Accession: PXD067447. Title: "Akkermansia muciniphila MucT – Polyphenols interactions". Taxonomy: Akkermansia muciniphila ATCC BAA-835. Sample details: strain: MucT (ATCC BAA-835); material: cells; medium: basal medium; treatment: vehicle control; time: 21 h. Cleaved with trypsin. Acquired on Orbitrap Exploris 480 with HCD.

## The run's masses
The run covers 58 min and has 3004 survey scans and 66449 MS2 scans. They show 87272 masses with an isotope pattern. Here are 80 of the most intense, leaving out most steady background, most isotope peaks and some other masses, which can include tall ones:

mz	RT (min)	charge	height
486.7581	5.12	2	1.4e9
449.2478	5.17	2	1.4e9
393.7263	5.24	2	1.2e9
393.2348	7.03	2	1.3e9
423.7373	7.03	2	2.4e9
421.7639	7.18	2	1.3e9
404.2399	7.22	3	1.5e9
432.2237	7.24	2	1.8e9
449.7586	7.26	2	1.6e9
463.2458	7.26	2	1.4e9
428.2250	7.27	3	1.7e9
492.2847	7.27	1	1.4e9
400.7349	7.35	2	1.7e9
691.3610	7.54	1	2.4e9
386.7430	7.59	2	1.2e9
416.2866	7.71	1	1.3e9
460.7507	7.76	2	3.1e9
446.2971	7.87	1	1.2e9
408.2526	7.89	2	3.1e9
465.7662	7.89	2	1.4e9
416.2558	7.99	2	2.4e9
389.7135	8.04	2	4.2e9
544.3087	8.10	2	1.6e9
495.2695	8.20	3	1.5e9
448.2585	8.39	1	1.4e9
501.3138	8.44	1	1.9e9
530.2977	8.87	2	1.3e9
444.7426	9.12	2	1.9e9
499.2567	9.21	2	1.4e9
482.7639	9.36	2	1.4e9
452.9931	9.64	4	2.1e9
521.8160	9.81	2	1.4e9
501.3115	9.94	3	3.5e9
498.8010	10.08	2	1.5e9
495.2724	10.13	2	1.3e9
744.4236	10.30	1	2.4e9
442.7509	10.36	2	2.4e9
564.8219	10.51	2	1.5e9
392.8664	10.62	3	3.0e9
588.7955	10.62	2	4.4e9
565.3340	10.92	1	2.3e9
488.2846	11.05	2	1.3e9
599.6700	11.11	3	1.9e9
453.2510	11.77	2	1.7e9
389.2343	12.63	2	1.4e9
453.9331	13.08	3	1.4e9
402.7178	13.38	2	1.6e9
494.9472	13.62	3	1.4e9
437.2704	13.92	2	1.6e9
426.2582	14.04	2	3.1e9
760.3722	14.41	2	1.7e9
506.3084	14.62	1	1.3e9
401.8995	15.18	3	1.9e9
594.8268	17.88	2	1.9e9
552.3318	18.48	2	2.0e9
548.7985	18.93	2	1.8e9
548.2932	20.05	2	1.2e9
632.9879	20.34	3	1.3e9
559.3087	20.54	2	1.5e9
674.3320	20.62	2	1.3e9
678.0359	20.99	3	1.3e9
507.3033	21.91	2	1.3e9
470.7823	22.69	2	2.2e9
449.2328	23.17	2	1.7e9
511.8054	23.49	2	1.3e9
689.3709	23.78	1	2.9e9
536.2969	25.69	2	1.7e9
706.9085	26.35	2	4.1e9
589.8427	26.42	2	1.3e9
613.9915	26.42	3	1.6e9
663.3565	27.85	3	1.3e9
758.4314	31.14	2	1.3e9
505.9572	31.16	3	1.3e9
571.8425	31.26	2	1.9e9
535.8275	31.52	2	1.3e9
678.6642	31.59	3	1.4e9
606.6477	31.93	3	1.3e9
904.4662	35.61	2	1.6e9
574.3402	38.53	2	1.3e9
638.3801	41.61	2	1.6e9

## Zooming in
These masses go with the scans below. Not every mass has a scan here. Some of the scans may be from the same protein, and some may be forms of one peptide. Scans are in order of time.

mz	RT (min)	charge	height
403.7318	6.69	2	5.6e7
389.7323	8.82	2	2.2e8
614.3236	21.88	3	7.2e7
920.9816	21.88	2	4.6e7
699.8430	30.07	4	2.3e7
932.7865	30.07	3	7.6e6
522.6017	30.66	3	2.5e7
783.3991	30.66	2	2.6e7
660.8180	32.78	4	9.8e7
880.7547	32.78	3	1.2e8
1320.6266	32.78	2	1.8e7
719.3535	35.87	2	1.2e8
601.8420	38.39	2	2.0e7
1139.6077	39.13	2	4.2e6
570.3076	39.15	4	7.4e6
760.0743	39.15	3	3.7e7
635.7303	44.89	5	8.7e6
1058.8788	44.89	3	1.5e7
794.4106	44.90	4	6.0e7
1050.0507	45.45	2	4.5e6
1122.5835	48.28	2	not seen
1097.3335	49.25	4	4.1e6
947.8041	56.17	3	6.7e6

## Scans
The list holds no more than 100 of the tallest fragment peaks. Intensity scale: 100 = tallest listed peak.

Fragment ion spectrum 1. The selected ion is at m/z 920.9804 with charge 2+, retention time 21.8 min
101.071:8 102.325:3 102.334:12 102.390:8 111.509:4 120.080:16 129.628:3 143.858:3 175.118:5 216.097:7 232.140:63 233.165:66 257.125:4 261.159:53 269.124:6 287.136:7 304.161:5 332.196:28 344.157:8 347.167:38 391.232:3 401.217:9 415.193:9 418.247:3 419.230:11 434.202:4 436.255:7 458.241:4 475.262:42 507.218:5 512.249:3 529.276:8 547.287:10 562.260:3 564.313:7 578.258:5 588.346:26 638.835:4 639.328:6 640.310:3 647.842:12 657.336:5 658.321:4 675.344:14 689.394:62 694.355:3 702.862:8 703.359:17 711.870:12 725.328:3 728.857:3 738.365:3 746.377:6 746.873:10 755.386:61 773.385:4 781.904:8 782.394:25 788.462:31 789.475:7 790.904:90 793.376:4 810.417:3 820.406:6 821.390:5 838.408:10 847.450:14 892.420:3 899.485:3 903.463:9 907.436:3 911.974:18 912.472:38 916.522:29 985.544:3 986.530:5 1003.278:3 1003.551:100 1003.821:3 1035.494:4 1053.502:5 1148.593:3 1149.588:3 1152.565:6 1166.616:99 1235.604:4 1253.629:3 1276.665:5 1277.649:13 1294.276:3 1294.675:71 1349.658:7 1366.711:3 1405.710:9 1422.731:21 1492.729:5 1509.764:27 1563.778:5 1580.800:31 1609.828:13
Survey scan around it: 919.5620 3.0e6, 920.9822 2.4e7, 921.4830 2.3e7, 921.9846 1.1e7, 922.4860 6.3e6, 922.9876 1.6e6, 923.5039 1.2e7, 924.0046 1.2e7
Annotation:
ion	m/z
y1	175.118
y2	232.140
y3	347.167
y4	475.262
y5	588.346
y6	689.394
y7	788.462
y8	916.522
y9	1003.551
y10	1166.616
y11	1294.675
y11^2+	647.842
y12	1422.731
y12^2+	711.870
y13	1509.764
y13^2+	755.386
y14	1580.800
y14^2+	790.904
y15^2+	847.450
b2	261.159
b3	332.196
b4	419.230
b5	547.287
b6	675.344
b7	838.408
b9	1053.502
b10	1152.565
b12	1366.711
b14	1609.828
y9-18	985.544
y9-17	986.530
y10-17	1149.588
y11-18	1276.665
y11-17	1277.649
y11-18^2+	638.835
y11-17^2+	639.328
y12-17	1405.710
y12-18^2+	702.862
y12-17^2+	703.359
y13-17	1492.729
y13-18^2+	746.377
y13-17^2+	746.873
y14-17	1563.778
y14-18^2+	781.904
y14-17^2+	782.394
b4-18	401.217
b5-18	529.276
b6-18	657.336
b6-17	658.321
b7-18	820.406
b7-17	821.390
b8-18	907.436
b9-18	1035.494
b11-18	1235.604
a2	233.165
a4	391.232
a7	810.417
prec-18^2+	911.974
prec-17^2+	912.472
internal-SQ	216.097
internal-QQ	257.125
internal-ASQ-18	269.124
internal-ASQ	287.136
internal-SQQ	344.157
internal-ASQQ	415.193
internal-SQQY	507.218
imm. Q	101.071
imm. F	120.080
Rank 1: FIASQQYSQVTLKDGR [99%]
Protein: 2-amino-3-ketobutyrate coenzyme A ligase (kbl, B2ULD3)

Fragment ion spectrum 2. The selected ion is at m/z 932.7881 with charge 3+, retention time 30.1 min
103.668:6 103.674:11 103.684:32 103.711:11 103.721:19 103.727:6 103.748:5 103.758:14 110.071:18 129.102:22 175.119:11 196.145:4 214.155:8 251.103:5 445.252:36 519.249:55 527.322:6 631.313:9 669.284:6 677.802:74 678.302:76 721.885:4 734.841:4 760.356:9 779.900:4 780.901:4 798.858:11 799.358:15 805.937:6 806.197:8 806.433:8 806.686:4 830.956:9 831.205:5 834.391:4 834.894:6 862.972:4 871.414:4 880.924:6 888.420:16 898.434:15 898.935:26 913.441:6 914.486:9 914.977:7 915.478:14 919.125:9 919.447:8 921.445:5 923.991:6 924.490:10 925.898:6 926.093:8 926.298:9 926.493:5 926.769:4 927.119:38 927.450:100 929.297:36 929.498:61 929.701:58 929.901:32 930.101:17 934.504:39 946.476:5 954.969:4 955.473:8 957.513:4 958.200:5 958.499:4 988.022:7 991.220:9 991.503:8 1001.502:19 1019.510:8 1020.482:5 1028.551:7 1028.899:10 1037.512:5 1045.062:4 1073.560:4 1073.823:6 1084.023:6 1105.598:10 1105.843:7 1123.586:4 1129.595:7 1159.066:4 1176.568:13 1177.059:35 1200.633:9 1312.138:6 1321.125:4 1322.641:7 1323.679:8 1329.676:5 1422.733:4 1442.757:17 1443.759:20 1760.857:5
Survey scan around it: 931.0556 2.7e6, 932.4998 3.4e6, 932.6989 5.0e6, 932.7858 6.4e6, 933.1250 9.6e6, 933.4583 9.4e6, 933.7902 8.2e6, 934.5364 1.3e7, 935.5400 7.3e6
Annotation:
ion	m/z
y1	175.119
y5	445.252
y7	631.313
y8	760.356
y9	888.420
y10	1001.502
y11	1129.595
y12	1200.633
y13	1329.676
y14	1442.757
y14^2+	721.885
b8^2+	519.249
b11^2+	677.802
b13^2+	798.858
b14^2+	834.391
b15^2+	898.434
b16^2+	954.969
b20^2+	1176.568
b11-17^2+	669.284
prec-17^3+	927.119
b11^2+ M+1	678.302
b13^2+ M+1	799.358
b14^2+ M+1	834.894
b15^2+ M+1	898.935
prec-17^3+ M+1	927.450
b16^2+ M+1	955.473
y14 M+1	1443.759
Rank 1: RFRYANNDMADLEAKLQEADAAGAR [90%]
Protein: 2-amino-3-ketobutyrate coenzyme A ligase (kbl, B2ULD3)

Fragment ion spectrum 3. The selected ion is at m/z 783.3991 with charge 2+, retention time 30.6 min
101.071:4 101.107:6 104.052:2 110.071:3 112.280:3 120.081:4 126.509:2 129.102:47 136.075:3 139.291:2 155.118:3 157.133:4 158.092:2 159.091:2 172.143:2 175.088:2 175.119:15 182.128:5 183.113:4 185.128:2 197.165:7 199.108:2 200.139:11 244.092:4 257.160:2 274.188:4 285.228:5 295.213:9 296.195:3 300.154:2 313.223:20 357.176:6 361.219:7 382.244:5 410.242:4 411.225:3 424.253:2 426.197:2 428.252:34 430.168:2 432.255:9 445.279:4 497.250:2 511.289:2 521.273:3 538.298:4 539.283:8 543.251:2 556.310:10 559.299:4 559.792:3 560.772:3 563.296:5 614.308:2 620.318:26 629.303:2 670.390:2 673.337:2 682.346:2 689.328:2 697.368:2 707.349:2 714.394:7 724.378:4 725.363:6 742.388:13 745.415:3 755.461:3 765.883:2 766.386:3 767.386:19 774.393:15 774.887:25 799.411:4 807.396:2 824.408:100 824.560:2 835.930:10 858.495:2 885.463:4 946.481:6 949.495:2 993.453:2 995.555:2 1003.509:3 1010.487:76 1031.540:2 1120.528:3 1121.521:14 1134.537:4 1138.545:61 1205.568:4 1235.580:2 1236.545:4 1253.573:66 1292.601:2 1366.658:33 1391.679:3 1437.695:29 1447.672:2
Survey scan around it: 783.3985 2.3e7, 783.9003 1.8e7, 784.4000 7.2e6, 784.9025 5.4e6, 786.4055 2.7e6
Annotation:
ion	m/z
y1	175.119
y2	274.188
y3	361.219
y4	432.255
y5	563.296
y6	620.318
y7	767.386
y8	824.408
y9	1010.487
y10	1138.545
y11	1253.573
y12	1366.658
y13	1437.695
b2	200.139
b3	313.223
b4	428.252
b5	556.310
b6	742.388
b7	799.411
b8	946.481
b9	1003.509
b10	1134.537
b11	1205.568
b12	1292.601
b13	1391.679
y1-17	158.092
y2-17	257.160
y9-17	993.453
y10-18	1120.528
y10-17	1121.521
y10-18^2+	560.772
y11-17	1236.545
b2-18	182.128
b2-17	183.113
b3-18	295.213
b3-17	296.195
b4-18	410.242
b4-17	411.225
b5-18	538.298
b5-17	539.283
b6-18	724.378
b6-17	725.363
a1	101.107
a2	172.143
a3	285.228
a6	714.394
prec-18^2+	774.393
prec-17^2+	774.887
internal-AI-28	157.133
internal-AI	185.128
internal-DQ	244.092
internal-AID	300.154
internal-IDQ	357.176
imm. Q	101.071
imm. M	104.052
imm. F	120.081
imm. W	159.091
Rank 1: KAIDQWGFGMASVR [99%]
Protein: 2-amino-3-ketobutyrate coenzyme A ligase (kbl, B2ULD3)

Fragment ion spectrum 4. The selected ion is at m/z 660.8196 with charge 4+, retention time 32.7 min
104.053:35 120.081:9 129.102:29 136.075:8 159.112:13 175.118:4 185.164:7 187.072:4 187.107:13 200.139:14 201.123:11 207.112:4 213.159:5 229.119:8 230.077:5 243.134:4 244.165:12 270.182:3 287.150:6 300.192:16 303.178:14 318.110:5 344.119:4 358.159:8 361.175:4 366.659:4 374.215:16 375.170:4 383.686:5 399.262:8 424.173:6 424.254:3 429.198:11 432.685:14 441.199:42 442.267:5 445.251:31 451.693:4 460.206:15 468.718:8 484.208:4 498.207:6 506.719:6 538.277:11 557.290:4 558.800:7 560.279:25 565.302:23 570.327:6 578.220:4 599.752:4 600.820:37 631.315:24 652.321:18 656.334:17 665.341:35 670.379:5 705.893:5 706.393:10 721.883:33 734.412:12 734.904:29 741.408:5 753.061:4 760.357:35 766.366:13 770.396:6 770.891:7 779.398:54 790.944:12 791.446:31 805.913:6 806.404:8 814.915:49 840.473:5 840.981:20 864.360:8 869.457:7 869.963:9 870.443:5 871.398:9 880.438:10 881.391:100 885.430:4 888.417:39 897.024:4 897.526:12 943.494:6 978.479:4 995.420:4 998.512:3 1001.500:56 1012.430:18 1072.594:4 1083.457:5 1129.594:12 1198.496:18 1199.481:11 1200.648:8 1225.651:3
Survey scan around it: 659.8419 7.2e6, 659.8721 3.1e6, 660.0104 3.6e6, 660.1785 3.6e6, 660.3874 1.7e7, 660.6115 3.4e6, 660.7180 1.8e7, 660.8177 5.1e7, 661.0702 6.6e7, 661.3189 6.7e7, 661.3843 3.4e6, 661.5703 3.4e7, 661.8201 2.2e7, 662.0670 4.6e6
Against scan 2, the neutral mass is about 156.09 Da lighter. Recurring here: scan 2's y1, y5, y7, y8, y9, y10, y11 and y14^2+. Moved by the same mass, divided by the ion's charge: scan 2's b8^2+ to 441.199 (b7^2+ here), b11^2+ to 599.752 (b10^2+ here).
Annotation:
ion	m/z
y1	175.118
y3	303.178
y4	374.215
y5	445.251
y6	560.279
y7	631.315
y8	760.357
y9	888.417
y10	1001.500
y11	1129.594
y11^2+	565.302
y12^2+	600.820
y13^2+	665.341
y14^2+	721.883
y15^2+	779.398
y16^2+	814.915
y17^2+	880.438
b4	538.277
b5	652.321
b6	766.366
b6^2+	383.686
b7	881.391
b7^2+	441.199
b8	1012.430
b8^2+	506.719
b9	1083.457
b10	1198.496
b10^2+	599.752
y9-17	871.398
y13-18^2+	656.334
y15-18^2+	770.396
y16-18^2+	805.913
y16-17^2+	806.404
b2-17	287.150
b6-17^2+	375.170
b7-17	864.360
b7-17^2+	432.685
b8-17^2+	498.207
internal-AD	187.072
internal-AK	200.139
internal-DL-28	201.123
internal-DL	229.119
internal-ND	230.077
internal-LE	243.134
internal-DMA	318.110
internal-NND	344.119
internal-DLE	358.159
internal-ADLE	429.198
internal-LEAK	442.267
imm. M	104.053
imm. F	120.081
imm. Y	136.075
y15-18^2+ M+1	770.891
Rank 1: FRYANNDMADLEAKLQEADAAGAR [99%]
Protein: 2-amino-3-ketobutyrate coenzyme A ligase (kbl, B2ULD3)

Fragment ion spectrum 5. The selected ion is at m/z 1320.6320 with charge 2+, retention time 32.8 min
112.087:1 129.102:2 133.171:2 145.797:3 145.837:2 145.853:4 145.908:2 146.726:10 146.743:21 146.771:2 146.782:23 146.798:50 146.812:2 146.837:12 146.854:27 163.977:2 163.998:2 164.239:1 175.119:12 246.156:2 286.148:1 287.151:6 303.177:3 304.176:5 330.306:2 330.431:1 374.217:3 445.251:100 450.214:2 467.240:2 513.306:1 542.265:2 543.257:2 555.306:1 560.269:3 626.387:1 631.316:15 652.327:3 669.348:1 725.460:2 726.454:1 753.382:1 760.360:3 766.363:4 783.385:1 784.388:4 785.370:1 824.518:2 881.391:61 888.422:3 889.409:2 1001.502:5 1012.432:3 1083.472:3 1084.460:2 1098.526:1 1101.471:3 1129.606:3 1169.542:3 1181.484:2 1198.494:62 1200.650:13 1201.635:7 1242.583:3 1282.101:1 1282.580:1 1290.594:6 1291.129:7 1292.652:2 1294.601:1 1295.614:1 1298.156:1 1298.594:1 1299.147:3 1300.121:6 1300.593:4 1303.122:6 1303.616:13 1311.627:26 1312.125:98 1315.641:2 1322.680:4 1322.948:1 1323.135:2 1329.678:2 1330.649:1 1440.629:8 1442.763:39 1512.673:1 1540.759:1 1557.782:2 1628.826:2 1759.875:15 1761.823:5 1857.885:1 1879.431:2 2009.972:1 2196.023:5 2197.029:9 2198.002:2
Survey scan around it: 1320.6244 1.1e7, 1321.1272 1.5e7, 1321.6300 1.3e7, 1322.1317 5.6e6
The same neutral mass as scan 4, at another charge and at about the same time. Recurring here: that scan's y3, y4, y5, y7, y8, y9, y10 and y11.
Annotation:
ion	m/z
y1	175.119
y2	246.156
y3	303.177
y4	374.217
y5	445.251
y7	631.316
y8	760.360
y9	888.422
y10	1001.502
y11	1129.606
y12	1200.650
y13	1329.678
y14	1442.763
y15	1557.782
y16	1628.826
y17	1759.875
b2	304.176
b3	467.240
b5	652.327
b6	766.363
b7	881.391
b8	1012.432
b9	1083.472
b10	1198.494
b12	1440.629
b17	2009.972
b19	2196.023
b19^2+	1098.526
b21^2+	1169.542
y3-17	286.148
y6-18	542.265
y6-17	543.257
y15-17	1540.759
y18-17	1857.885
b2-17	287.151
b3-17	450.214
b10-17	1181.484
prec-18^2+	1311.627
prec-17^2+	1312.125
imm. R-17	112.087
b19 M+1	2197.029
Rank 1: FRYANNDMADLEAKLQEADAAGAR [99%]
Protein: 2-amino-3-ketobutyrate coenzyme A ligase (kbl, B2ULD3)

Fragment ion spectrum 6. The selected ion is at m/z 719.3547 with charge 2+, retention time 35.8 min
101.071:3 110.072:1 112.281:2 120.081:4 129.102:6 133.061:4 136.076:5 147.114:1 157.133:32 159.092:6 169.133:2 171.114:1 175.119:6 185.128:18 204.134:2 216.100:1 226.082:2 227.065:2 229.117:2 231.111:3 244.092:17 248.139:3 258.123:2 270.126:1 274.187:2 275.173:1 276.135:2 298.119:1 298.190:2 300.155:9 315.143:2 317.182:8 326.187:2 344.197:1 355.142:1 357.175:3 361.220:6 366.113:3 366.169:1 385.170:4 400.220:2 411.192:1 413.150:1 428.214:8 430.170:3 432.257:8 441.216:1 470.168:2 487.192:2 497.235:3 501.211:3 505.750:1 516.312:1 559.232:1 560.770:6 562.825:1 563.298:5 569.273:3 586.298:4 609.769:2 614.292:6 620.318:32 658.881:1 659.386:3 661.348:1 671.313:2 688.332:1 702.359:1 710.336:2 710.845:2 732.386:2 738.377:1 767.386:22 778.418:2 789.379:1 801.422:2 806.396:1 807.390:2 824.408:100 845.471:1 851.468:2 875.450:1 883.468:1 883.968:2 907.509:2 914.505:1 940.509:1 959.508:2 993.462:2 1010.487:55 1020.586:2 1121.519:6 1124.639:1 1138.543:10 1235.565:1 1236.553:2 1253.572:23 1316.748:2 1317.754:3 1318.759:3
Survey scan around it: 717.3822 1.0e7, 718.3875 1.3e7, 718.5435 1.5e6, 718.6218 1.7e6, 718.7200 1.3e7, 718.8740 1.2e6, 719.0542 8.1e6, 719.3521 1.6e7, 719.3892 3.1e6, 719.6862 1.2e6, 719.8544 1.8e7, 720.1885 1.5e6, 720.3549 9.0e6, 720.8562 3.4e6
Relative to scan 3, the neutral mass is about 128.09 Da lighter. The peaks in common include scan 3's y4, y5, y6, y7, y8, y9, y10 and y11. Moved by the same mass: scan 3's b3 to 185.128 (b2 here), b4 to 300.155 (b3 here), b5 to 428.214 (b4 here), b6 to 614.292 (b5 here), b7 to 671.313 (b6 here).
Annotation:
ion	m/z
y1	175.119
y2	274.187
y3	361.220
y4	432.257
y5	563.298
y6	620.318
y7	767.386
y8	824.408
y9	1010.487
y9^2+	505.750
y10	1138.543
y11	1253.572
b2	185.128
b3	300.155
b4	428.214
b5	614.292
b6	671.313
y3-17	344.197
y8-18	806.396
y9-17	993.462
y9-17^2+	497.235
y10-17	1121.519
y10-18^2+	560.770
y11-18	1235.565
y11-17	1236.553
b4-17	411.192
a2	157.133
a4	400.220
a5	586.298
internal-DQ-28	216.100
internal-ID	229.117
internal-DQ	244.092
internal-QW	315.143
internal-IDQ	357.175
internal-DQW	430.170
internal-DQWG	487.192
imm. Q	101.071
imm. F	120.081
imm. W	159.092
Rank 1: AIDQWGFGMASVR [99%]
Protein: 2-amino-3-ketobutyrate coenzyme A ligase (kbl, B2ULD3)

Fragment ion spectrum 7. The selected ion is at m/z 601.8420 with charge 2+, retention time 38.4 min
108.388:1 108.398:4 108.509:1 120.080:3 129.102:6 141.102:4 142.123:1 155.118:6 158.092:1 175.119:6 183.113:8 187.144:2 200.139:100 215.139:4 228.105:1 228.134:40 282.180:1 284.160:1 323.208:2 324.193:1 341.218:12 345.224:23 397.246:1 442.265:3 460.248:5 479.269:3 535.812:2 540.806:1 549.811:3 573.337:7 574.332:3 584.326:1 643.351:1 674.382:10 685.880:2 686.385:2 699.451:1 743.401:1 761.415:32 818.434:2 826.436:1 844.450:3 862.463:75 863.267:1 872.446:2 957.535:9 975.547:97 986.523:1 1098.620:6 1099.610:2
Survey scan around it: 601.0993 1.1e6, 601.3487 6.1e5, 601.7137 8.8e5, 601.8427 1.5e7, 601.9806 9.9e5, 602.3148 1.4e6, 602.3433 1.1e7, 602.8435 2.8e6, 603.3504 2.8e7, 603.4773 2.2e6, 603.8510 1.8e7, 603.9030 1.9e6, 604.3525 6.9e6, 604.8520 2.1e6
Annotation:
ion	m/z
y1	175.119
y3	345.224
y4	460.248
y5	573.337
y6	674.382
y7	761.415
y8	862.463
y9	975.547
b2	228.134
b3	341.218
b4	442.265
y1-17	158.092
y7-18	743.401
y8-18	844.450
y9-18	957.535
y9-18^2+	479.269
y10-18^2+	535.812
b3-18	323.208
b3-17	324.193
a2	200.139
internal-LT-28	187.144
internal-LT	215.139
Rank 1: NILTSTLDGLR [99%]
Protein: 2-amino-3-ketobutyrate coenzyme A ligase (kbl, B2ULD3)

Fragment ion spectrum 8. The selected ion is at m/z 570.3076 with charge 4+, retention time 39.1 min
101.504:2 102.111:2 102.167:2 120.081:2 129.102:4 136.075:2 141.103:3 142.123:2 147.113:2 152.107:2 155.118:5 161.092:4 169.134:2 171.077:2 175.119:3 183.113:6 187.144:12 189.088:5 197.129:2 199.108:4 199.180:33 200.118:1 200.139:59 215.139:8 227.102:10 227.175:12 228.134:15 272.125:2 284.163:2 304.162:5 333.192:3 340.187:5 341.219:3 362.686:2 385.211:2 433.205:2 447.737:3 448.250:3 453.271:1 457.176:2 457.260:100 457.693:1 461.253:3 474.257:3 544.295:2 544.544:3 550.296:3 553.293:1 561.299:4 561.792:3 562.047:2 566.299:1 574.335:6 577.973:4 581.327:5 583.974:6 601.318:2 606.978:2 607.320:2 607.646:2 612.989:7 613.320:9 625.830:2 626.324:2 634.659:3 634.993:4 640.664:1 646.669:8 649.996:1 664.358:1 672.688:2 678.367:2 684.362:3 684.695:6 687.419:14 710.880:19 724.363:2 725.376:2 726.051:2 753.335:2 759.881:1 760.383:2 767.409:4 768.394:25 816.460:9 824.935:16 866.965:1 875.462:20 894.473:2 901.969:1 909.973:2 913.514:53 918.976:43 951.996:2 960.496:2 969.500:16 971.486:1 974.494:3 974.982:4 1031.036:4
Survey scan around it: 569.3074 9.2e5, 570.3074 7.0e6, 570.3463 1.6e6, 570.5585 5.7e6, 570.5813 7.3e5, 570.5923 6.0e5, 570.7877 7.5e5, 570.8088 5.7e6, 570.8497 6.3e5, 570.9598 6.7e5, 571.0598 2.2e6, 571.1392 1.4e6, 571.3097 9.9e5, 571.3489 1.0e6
Compared with scan 7, this peptide measures about 1075.53 Da heavier. Shared peaks include that scan's b2, b3 and y1.
Annotation:
ion	m/z
y1	175.119
y2	304.162
y3	433.205
y4	561.299
y5	724.363
y5^2+	362.686
y7	894.473
y7^2+	447.737
y10^2+	625.830
y12^2+	710.880
y12^3+	474.257
y13^2+	768.394
y14^2+	824.935
y14^3+	550.296
y15^2+	875.462
y15^3+	583.974
y16^2+	918.976
y16^3+	612.989
y17^2+	969.500
y17^3+	646.669
y18^3+	684.362
b2	228.134
b3	341.219
y13-17^2+	759.881
y16-18^2+	909.973
y17-18^2+	960.496
b6-17	613.320
a2	200.139
internal-TS-28	161.092
internal-TS-18	171.077
internal-LT-28	187.144
internal-TS	189.088
internal-LT-18	197.129
internal-LT	215.139
imm. Y	136.075
y18^3+ M+1	684.695
y13-17^2+ M+1	760.383
Rank 1: NILTSTLDGLRAEGLYKEER [99%]
Protein: 2-amino-3-ketobutyrate coenzyme A ligase (kbl, B2ULD3)
Probably co-isolated: IIPEILQWK [z=2] - y1 147.113, b2 227.175, y2 333.192, b4 453.271, y3 461.253, y4 574.335, y5 687.419, y6 816.460, y7 913.514

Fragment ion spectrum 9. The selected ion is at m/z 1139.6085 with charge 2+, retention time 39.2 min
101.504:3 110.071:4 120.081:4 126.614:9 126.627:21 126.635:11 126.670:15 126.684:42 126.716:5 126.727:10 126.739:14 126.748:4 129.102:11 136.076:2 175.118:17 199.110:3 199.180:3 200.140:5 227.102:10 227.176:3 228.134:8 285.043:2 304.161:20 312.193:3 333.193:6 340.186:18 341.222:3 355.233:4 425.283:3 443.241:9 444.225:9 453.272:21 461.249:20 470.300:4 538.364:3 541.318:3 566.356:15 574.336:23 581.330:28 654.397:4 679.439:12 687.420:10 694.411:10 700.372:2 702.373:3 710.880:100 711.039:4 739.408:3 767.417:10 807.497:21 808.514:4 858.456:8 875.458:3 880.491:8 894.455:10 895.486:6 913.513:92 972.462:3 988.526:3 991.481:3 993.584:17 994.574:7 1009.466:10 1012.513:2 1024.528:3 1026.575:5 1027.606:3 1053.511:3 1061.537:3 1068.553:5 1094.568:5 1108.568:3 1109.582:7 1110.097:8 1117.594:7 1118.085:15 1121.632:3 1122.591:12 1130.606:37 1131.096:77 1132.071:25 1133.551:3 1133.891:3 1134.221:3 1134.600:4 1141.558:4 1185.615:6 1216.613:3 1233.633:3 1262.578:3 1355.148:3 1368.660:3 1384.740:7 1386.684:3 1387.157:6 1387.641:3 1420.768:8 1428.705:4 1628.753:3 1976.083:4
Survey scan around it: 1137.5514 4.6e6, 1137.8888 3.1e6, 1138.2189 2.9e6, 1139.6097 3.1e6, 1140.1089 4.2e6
Same neutral mass as scan 8, in a different charge state and at about the same time. Shared peaks include scan 8's b2, y1, y2, y12^2+ and y15^2+.
Annotation:
ion	m/z
y1	175.118
y2	304.161
y12^2+	710.880
y15^2+	875.458
b2	228.134
b8	858.456
b13	1384.740
y12-17^2+	702.373
a2	200.140
prec-18^2+	1130.606
prec-17^2+	1131.096
imm. Y	136.076
Rank 1: NILTSTLDGLRAEGLYKEER [90%]
Protein: 2-amino-3-ketobutyrate coenzyme A ligase (kbl, B2ULD3)

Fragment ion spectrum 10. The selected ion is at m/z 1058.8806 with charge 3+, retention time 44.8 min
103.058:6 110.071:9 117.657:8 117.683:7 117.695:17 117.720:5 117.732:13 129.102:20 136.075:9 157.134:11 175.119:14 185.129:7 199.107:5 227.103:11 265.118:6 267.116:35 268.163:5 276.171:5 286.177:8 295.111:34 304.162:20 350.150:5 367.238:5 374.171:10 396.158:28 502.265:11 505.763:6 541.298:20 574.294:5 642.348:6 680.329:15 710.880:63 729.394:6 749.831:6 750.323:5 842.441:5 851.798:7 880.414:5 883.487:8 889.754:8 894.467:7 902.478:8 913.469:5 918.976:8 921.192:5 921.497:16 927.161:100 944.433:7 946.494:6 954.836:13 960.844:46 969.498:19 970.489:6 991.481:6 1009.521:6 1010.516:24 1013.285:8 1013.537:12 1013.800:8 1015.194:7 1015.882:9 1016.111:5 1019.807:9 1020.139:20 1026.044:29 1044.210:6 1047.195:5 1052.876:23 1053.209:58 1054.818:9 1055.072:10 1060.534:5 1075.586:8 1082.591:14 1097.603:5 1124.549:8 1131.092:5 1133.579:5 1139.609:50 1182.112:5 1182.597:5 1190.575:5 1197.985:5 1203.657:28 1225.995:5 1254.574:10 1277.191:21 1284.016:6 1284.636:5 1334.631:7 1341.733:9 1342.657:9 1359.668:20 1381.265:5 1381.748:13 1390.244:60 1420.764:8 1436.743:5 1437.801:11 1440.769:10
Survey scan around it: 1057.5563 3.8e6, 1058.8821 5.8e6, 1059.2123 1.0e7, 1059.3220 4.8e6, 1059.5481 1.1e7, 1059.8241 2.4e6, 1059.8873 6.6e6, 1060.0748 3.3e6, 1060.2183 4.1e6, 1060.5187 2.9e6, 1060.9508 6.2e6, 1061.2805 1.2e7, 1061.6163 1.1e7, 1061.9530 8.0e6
Relative to scan 9, this peptide measures about 896.42 Da heavier. The peaks in common include scan 9's y1, y2 and y12^2+. Shifted by that mass: scan 9's b2 to 1124.549 (b9 here).
Annotation:
ion	m/z
y1	175.119
y2	304.162
y7	894.467
y12	1420.764
y12^2+	710.880
y16^2+	918.976
y17^2+	969.498
y18^2+	1026.044
y19^2+	1082.591
y20^2+	1139.609
y21^2+	1203.657
y22^2+	1277.191
y23^2+	1341.733
y24^2+	1390.244
y24^3+	927.161
y25^2+	1440.769
y25^3+	960.844
y26^3+	1015.194
b2	295.111
b3	396.158
b9	1124.549
y20-17^2+	1131.092
y24-17^2+	1381.748
a2	267.116
prec-18^3+	1052.876
prec-17^3+	1053.209
internal-TP	199.107
internal-PE	227.103
internal-YT	265.118
internal-FK	276.171
internal-PEF	374.171
internal-PEFK	502.265
internal-PEFKNI	729.394
imm. Y	136.075
Rank 1: MYTPEFKNILTSTLDGLRAEGLYKEER [99%]
Protein: 2-amino-3-ketobutyrate coenzyme A ligase (kbl, B2ULD3)
Probably co-isolated: AITVEEVNKLAKEIFGKGEHLNLNILPDHPAAETPPAEK [z=4] - b2 185.129, b3 286.177, y5 541.298, y6 642.348, y9 913.469, y10 1010.516

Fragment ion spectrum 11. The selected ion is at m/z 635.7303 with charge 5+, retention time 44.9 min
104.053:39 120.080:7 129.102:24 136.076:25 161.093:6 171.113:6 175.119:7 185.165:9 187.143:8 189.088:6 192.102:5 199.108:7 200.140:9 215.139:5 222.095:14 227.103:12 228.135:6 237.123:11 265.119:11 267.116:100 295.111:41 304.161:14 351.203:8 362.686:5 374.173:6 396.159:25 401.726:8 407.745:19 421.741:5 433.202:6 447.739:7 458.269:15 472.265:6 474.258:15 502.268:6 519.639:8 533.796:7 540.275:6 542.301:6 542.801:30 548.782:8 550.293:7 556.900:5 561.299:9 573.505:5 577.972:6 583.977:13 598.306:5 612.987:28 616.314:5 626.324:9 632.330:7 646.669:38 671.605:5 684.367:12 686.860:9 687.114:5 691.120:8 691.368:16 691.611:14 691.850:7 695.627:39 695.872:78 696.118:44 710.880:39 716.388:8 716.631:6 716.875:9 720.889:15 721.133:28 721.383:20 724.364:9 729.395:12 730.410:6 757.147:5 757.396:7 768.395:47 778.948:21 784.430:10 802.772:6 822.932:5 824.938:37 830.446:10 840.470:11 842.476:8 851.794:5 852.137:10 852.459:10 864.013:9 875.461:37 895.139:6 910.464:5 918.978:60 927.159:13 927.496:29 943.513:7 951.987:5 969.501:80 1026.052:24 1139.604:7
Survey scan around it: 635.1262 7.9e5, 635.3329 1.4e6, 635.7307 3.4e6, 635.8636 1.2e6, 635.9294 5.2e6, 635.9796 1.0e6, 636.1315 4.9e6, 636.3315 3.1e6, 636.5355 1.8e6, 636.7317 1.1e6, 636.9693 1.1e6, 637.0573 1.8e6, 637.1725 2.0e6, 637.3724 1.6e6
The same neutral mass as scan 10, in a different charge state and at about the same time. Recurring here: scan 10's y1, y2, y12^2+, y16^2+, y17^2+, y18^2+, y20^2+ and y24^3+.
Annotation:
ion	m/z
y1	175.119
y2	304.161
y3	433.202
y4	561.299
y5	724.364
y5^2+	362.686
y7^2+	447.739
y12^2+	710.880
y12^3+	474.258
y13^2+	768.395
y14^2+	824.938
y14^3+	550.293
y15^2+	875.461
y15^3+	583.977
y16^2+	918.978
y16^3+	612.987
y17^2+	969.501
y17^3+	646.669
y18^2+	1026.052
y18^3+	684.367
y20^2+	1139.604
y21^3+	802.772
y22^3+	851.794
y24^3+	927.159
b2	295.111
b3	396.159
y16-17^2+	910.464
a2	267.116
prec-17^5+	632.330
internal-TS-28	161.093
internal-GL	171.113
internal-LT-28	187.143
internal-TS	189.088
internal-TP	199.108
internal-NI-28	200.140
internal-LT	215.139
internal-PE	227.103
internal-NI	228.135
internal-YT-28	237.123
internal-YT	265.119
internal-PEF	374.173
internal-PEFK	502.268
internal-PEFKN	616.314
internal-PEFKNI	729.395
imm. M	104.053
imm. F	120.080
imm. Y	136.076
y22^3+ M+1	852.137
y24^3+ M+1	927.496
Rank 1: MYTPEFKNILTSTLDGLRAEGLYKEER [99%]
Protein: 2-amino-3-ketobutyrate coenzyme A ligase (kbl, B2ULD3)

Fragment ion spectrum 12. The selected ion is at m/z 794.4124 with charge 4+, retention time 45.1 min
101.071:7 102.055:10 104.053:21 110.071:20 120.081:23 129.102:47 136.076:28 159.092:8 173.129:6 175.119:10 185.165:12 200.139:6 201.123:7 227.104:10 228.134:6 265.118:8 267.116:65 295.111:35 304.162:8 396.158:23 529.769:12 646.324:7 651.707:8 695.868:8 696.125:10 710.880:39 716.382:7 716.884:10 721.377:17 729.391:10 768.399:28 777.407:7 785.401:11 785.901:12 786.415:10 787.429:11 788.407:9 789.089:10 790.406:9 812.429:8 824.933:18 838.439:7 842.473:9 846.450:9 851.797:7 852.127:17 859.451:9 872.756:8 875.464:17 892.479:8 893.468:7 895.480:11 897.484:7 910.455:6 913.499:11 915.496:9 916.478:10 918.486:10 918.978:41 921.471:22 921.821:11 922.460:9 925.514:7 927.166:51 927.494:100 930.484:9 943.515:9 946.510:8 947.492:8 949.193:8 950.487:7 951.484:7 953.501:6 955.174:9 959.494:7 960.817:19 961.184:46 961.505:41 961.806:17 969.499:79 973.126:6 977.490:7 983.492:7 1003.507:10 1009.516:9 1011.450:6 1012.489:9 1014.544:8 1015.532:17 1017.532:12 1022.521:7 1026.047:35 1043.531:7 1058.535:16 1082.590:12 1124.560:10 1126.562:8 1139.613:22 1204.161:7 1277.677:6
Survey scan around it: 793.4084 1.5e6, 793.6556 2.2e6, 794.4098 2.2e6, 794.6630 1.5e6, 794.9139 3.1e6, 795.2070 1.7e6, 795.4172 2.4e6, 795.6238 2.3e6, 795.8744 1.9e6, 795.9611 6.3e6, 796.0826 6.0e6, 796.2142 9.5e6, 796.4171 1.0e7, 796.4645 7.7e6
Same neutral mass as scan 10, in a different charge state and at about the same time. The peaks in common include that scan's y2, y12^2+, y16^2+, y17^2+, y18^2+, y19^2+, y20^2+ and y24^3+.
Annotation:
ion	m/z
y1	175.119
y2	304.162
y12^2+	710.880
y13^2+	768.399
y14^2+	824.933
y15^2+	875.464
y16^2+	918.978
y17^2+	969.499
y18^2+	1026.047
y19^2+	1082.590
y20^2+	1139.613
y22^3+	851.797
y24^3+	927.166
b2	295.111
b3	396.158
b8	1011.450
b9	1124.560
y16-17^2+	910.455
y18-17^2+	1017.532
a2	267.116
internal-PEFKNI	729.391
imm. E	102.055
imm. M	104.053
imm. F	120.081
imm. Y	136.076
y22^3+ M+1	852.127
y24^3+ M+1	927.494
Rank 1: MYTPEFKNILTSTLDGLRAEGLYKEER [99%]
Protein: 2-amino-3-ketobutyrate coenzyme A ligase (kbl, B2ULD3)

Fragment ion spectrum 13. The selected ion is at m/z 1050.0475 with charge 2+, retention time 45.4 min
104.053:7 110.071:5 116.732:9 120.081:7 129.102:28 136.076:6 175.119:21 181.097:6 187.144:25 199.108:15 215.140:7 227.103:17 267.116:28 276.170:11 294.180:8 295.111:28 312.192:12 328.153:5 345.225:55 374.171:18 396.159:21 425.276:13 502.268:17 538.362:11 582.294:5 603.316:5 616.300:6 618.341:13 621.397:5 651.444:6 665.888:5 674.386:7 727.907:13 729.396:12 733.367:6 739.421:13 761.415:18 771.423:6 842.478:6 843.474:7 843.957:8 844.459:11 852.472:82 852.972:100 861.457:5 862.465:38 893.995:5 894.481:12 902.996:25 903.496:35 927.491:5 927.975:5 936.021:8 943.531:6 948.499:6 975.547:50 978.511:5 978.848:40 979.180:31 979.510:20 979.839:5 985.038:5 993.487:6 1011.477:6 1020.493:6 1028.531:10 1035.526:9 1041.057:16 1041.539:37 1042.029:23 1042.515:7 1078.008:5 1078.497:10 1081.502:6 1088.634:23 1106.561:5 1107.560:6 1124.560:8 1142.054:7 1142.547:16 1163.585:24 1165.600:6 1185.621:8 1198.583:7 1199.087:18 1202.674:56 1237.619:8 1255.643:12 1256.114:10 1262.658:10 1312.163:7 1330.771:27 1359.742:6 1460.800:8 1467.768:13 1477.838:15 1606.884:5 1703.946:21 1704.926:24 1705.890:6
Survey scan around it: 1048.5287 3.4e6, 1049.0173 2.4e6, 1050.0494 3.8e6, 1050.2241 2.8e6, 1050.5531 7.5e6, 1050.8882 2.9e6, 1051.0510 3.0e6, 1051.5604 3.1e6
Against scan 7, this peptide measures about 896.41 Da heavier. Recurring here: scan 7's y1, y3, y6, y7, y8 and y9. Shifted by that mass: scan 7's b3 to 1237.619 (b10 here).
Annotation:
ion	m/z
y1	175.119
y3	345.225
y6	674.386
y7	761.415
y8	862.465
y9	975.547
y10	1088.634
y11	1202.674
y12	1330.771
y12^2+	665.888
y13	1477.838
y13^2+	739.421
y14	1606.884
y15	1703.946
y15^2+	852.472
y16^2+	902.996
b2	295.111
b3	396.159
b10	1237.619
y8-18	844.459
y13-17	1460.800
y15-17^2+	843.957
y16-18^2+	893.995
y16-17^2+	894.481
a2	267.116
prec-17^2+	1041.539
internal-TP-18	181.097
internal-TP	199.108
internal-PE	227.103
internal-FK	276.170
internal-TPE	328.153
internal-PEF	374.171
internal-PEFK	502.268
internal-PEFKNI	729.396
imm. M	104.053
imm. F	120.081
imm. Y	136.076
y15^2+ M+1	852.972
y16^2+ M+1	903.496
Rank 1: MYTPEFKNILTSTLDGLR [99%]
Protein: 2-amino-3-ketobutyrate coenzyme A ligase (kbl, B2ULD3)
Probably co-isolated: TIPTLLIIKDGEIMDTMVGASSKDAIMQR [z=3] - b2 215.140, b3 312.192, y5 618.341, y6 733.367, y7 861.457, y8 948.499, y9 1035.526, y10 1106.561, y11 1163.585, y12 1262.658

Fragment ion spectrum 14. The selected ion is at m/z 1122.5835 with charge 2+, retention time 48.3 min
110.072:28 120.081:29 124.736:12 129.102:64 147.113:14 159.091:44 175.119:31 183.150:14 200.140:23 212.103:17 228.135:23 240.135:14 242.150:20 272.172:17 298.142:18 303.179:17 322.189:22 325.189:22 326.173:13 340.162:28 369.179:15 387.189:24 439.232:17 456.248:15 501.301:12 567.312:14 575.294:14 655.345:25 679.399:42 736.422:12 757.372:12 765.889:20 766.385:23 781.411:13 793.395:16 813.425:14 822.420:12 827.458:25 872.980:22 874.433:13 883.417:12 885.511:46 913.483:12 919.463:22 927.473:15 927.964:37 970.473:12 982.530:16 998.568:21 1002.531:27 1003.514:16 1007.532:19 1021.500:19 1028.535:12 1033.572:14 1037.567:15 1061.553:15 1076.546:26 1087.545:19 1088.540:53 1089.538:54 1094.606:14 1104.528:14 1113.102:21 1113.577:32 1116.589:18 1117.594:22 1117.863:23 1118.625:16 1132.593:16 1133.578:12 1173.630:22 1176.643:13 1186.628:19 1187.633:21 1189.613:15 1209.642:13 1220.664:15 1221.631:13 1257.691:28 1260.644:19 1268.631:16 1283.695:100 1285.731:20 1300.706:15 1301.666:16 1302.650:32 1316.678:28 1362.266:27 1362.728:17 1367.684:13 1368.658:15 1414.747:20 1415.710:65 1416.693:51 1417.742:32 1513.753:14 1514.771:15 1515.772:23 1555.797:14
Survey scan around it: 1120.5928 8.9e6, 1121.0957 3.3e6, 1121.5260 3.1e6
Annotation:
ion	m/z
y1	175.119
y9	1116.589
y10	1187.633
y11	1316.678
y12	1417.742
b8	827.458
b14	1555.797
b17-17^2+	919.463
prec-18^2+	1113.577
y9 M+1	1117.594
Rank 1: VLDLLEGSTEARDRVEANTR [65%]
Protein: a variant or close relative of 2-amino-3-ketobutyrate coenzyme A ligase (kbl, B2ULD3), if the peptide is right

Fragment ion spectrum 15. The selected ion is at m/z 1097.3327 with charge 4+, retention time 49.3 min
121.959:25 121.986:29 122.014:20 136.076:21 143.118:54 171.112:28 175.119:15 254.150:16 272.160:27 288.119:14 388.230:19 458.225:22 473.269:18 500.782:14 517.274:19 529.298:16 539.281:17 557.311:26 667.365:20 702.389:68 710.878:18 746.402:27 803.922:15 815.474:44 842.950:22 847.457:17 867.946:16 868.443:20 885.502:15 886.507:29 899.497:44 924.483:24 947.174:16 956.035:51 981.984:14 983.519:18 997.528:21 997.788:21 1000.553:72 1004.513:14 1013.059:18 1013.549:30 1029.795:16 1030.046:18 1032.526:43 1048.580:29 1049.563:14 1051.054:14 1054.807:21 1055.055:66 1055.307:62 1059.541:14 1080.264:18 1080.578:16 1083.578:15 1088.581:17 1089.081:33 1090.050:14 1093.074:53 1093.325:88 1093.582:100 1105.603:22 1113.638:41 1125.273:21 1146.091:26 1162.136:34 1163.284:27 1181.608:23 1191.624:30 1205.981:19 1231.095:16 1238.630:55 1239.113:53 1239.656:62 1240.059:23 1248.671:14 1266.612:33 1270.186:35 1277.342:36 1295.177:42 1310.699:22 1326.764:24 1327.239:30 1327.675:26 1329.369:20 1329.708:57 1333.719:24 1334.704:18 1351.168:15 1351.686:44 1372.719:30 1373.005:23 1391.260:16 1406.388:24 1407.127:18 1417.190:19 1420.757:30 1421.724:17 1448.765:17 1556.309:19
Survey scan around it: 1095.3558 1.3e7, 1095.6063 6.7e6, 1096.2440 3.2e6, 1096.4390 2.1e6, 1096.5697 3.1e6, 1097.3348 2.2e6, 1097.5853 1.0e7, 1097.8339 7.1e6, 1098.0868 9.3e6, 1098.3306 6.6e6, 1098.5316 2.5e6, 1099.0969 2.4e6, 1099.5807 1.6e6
Annotation: no ion series assigned
Rank 1: not identified

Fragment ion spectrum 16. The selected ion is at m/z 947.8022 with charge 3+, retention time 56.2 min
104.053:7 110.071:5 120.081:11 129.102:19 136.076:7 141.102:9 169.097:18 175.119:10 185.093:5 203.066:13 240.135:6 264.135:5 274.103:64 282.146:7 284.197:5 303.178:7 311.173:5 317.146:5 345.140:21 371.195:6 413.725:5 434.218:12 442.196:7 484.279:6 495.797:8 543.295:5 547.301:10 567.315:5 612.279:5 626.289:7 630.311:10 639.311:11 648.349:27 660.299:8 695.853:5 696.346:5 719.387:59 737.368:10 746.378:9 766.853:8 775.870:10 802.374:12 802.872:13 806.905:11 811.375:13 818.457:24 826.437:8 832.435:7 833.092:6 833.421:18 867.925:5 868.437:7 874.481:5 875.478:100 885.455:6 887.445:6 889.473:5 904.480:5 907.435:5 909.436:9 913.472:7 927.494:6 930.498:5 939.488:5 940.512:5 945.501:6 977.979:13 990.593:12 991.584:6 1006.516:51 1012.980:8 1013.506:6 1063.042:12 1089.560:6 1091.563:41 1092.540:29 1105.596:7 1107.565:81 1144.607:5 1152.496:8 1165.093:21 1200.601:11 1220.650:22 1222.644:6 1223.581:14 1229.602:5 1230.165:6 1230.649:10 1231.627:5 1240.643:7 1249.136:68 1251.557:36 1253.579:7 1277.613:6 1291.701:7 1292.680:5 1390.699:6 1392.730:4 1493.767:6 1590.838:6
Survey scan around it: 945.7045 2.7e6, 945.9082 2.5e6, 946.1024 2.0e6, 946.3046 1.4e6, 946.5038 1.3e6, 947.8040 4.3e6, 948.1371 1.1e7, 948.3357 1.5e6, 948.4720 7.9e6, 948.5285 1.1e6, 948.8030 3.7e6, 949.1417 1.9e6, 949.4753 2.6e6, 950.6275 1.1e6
Annotation: no ion series assigned
Rank 1: no confident match

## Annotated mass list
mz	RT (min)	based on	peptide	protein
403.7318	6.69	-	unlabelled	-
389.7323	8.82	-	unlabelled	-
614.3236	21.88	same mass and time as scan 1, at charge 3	FIASQQYSQVTLKDGR	kbl
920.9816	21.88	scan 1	FIASQQYSQVTLKDGR	kbl
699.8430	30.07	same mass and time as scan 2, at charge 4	RFRYANNDMADLEAKLQEADAAGAR	kbl
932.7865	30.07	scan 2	RFRYANNDMADLEAKLQEADAAGAR	kbl
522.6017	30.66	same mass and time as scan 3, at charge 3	KAIDQWGFGMASVR	kbl
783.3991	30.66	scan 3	KAIDQWGFGMASVR	kbl
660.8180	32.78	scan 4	FRYANNDMADLEAKLQEADAAGAR	kbl
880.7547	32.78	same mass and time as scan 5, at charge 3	FRYANNDMADLEAKLQEADAAGAR	kbl
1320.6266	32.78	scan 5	FRYANNDMADLEAKLQEADAAGAR	kbl
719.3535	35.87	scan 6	AIDQWGFGMASVR	kbl
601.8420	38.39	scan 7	NILTSTLDGLR	kbl
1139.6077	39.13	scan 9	NILTSTLDGLRAEGLYKEER	kbl
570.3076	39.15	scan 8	NILTSTLDGLRAEGLYKEER	kbl
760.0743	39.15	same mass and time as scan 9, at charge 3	NILTSTLDGLRAEGLYKEER	kbl
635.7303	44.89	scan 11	MYTPEFKNILTSTLDGLRAEGLYKEER	kbl
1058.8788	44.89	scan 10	MYTPEFKNILTSTLDGLRAEGLYKEER	kbl
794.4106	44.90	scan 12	MYTPEFKNILTSTLDGLRAEGLYKEER	kbl
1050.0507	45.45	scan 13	MYTPEFKNILTSTLDGLR	kbl
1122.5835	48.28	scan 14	VLDLLEGSTEARDRVEANTR (uncertain)	a variant or close relative of kbl, if the peptide is right
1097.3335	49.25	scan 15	unlabelled	-
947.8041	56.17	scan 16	unlabelled	-

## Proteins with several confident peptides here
- Scans 1, 2, 3, 4, 5, 6, 7, 8, 9, 10, 11, 12 and 13: 9 peptides of 2-amino-3-ketobutyrate coenzyme A ligase (kbl, B2ULD3). These scans cover residues 1-43, 68-81 and 151-175 of its 399 residues. Scan 14 may belong here too.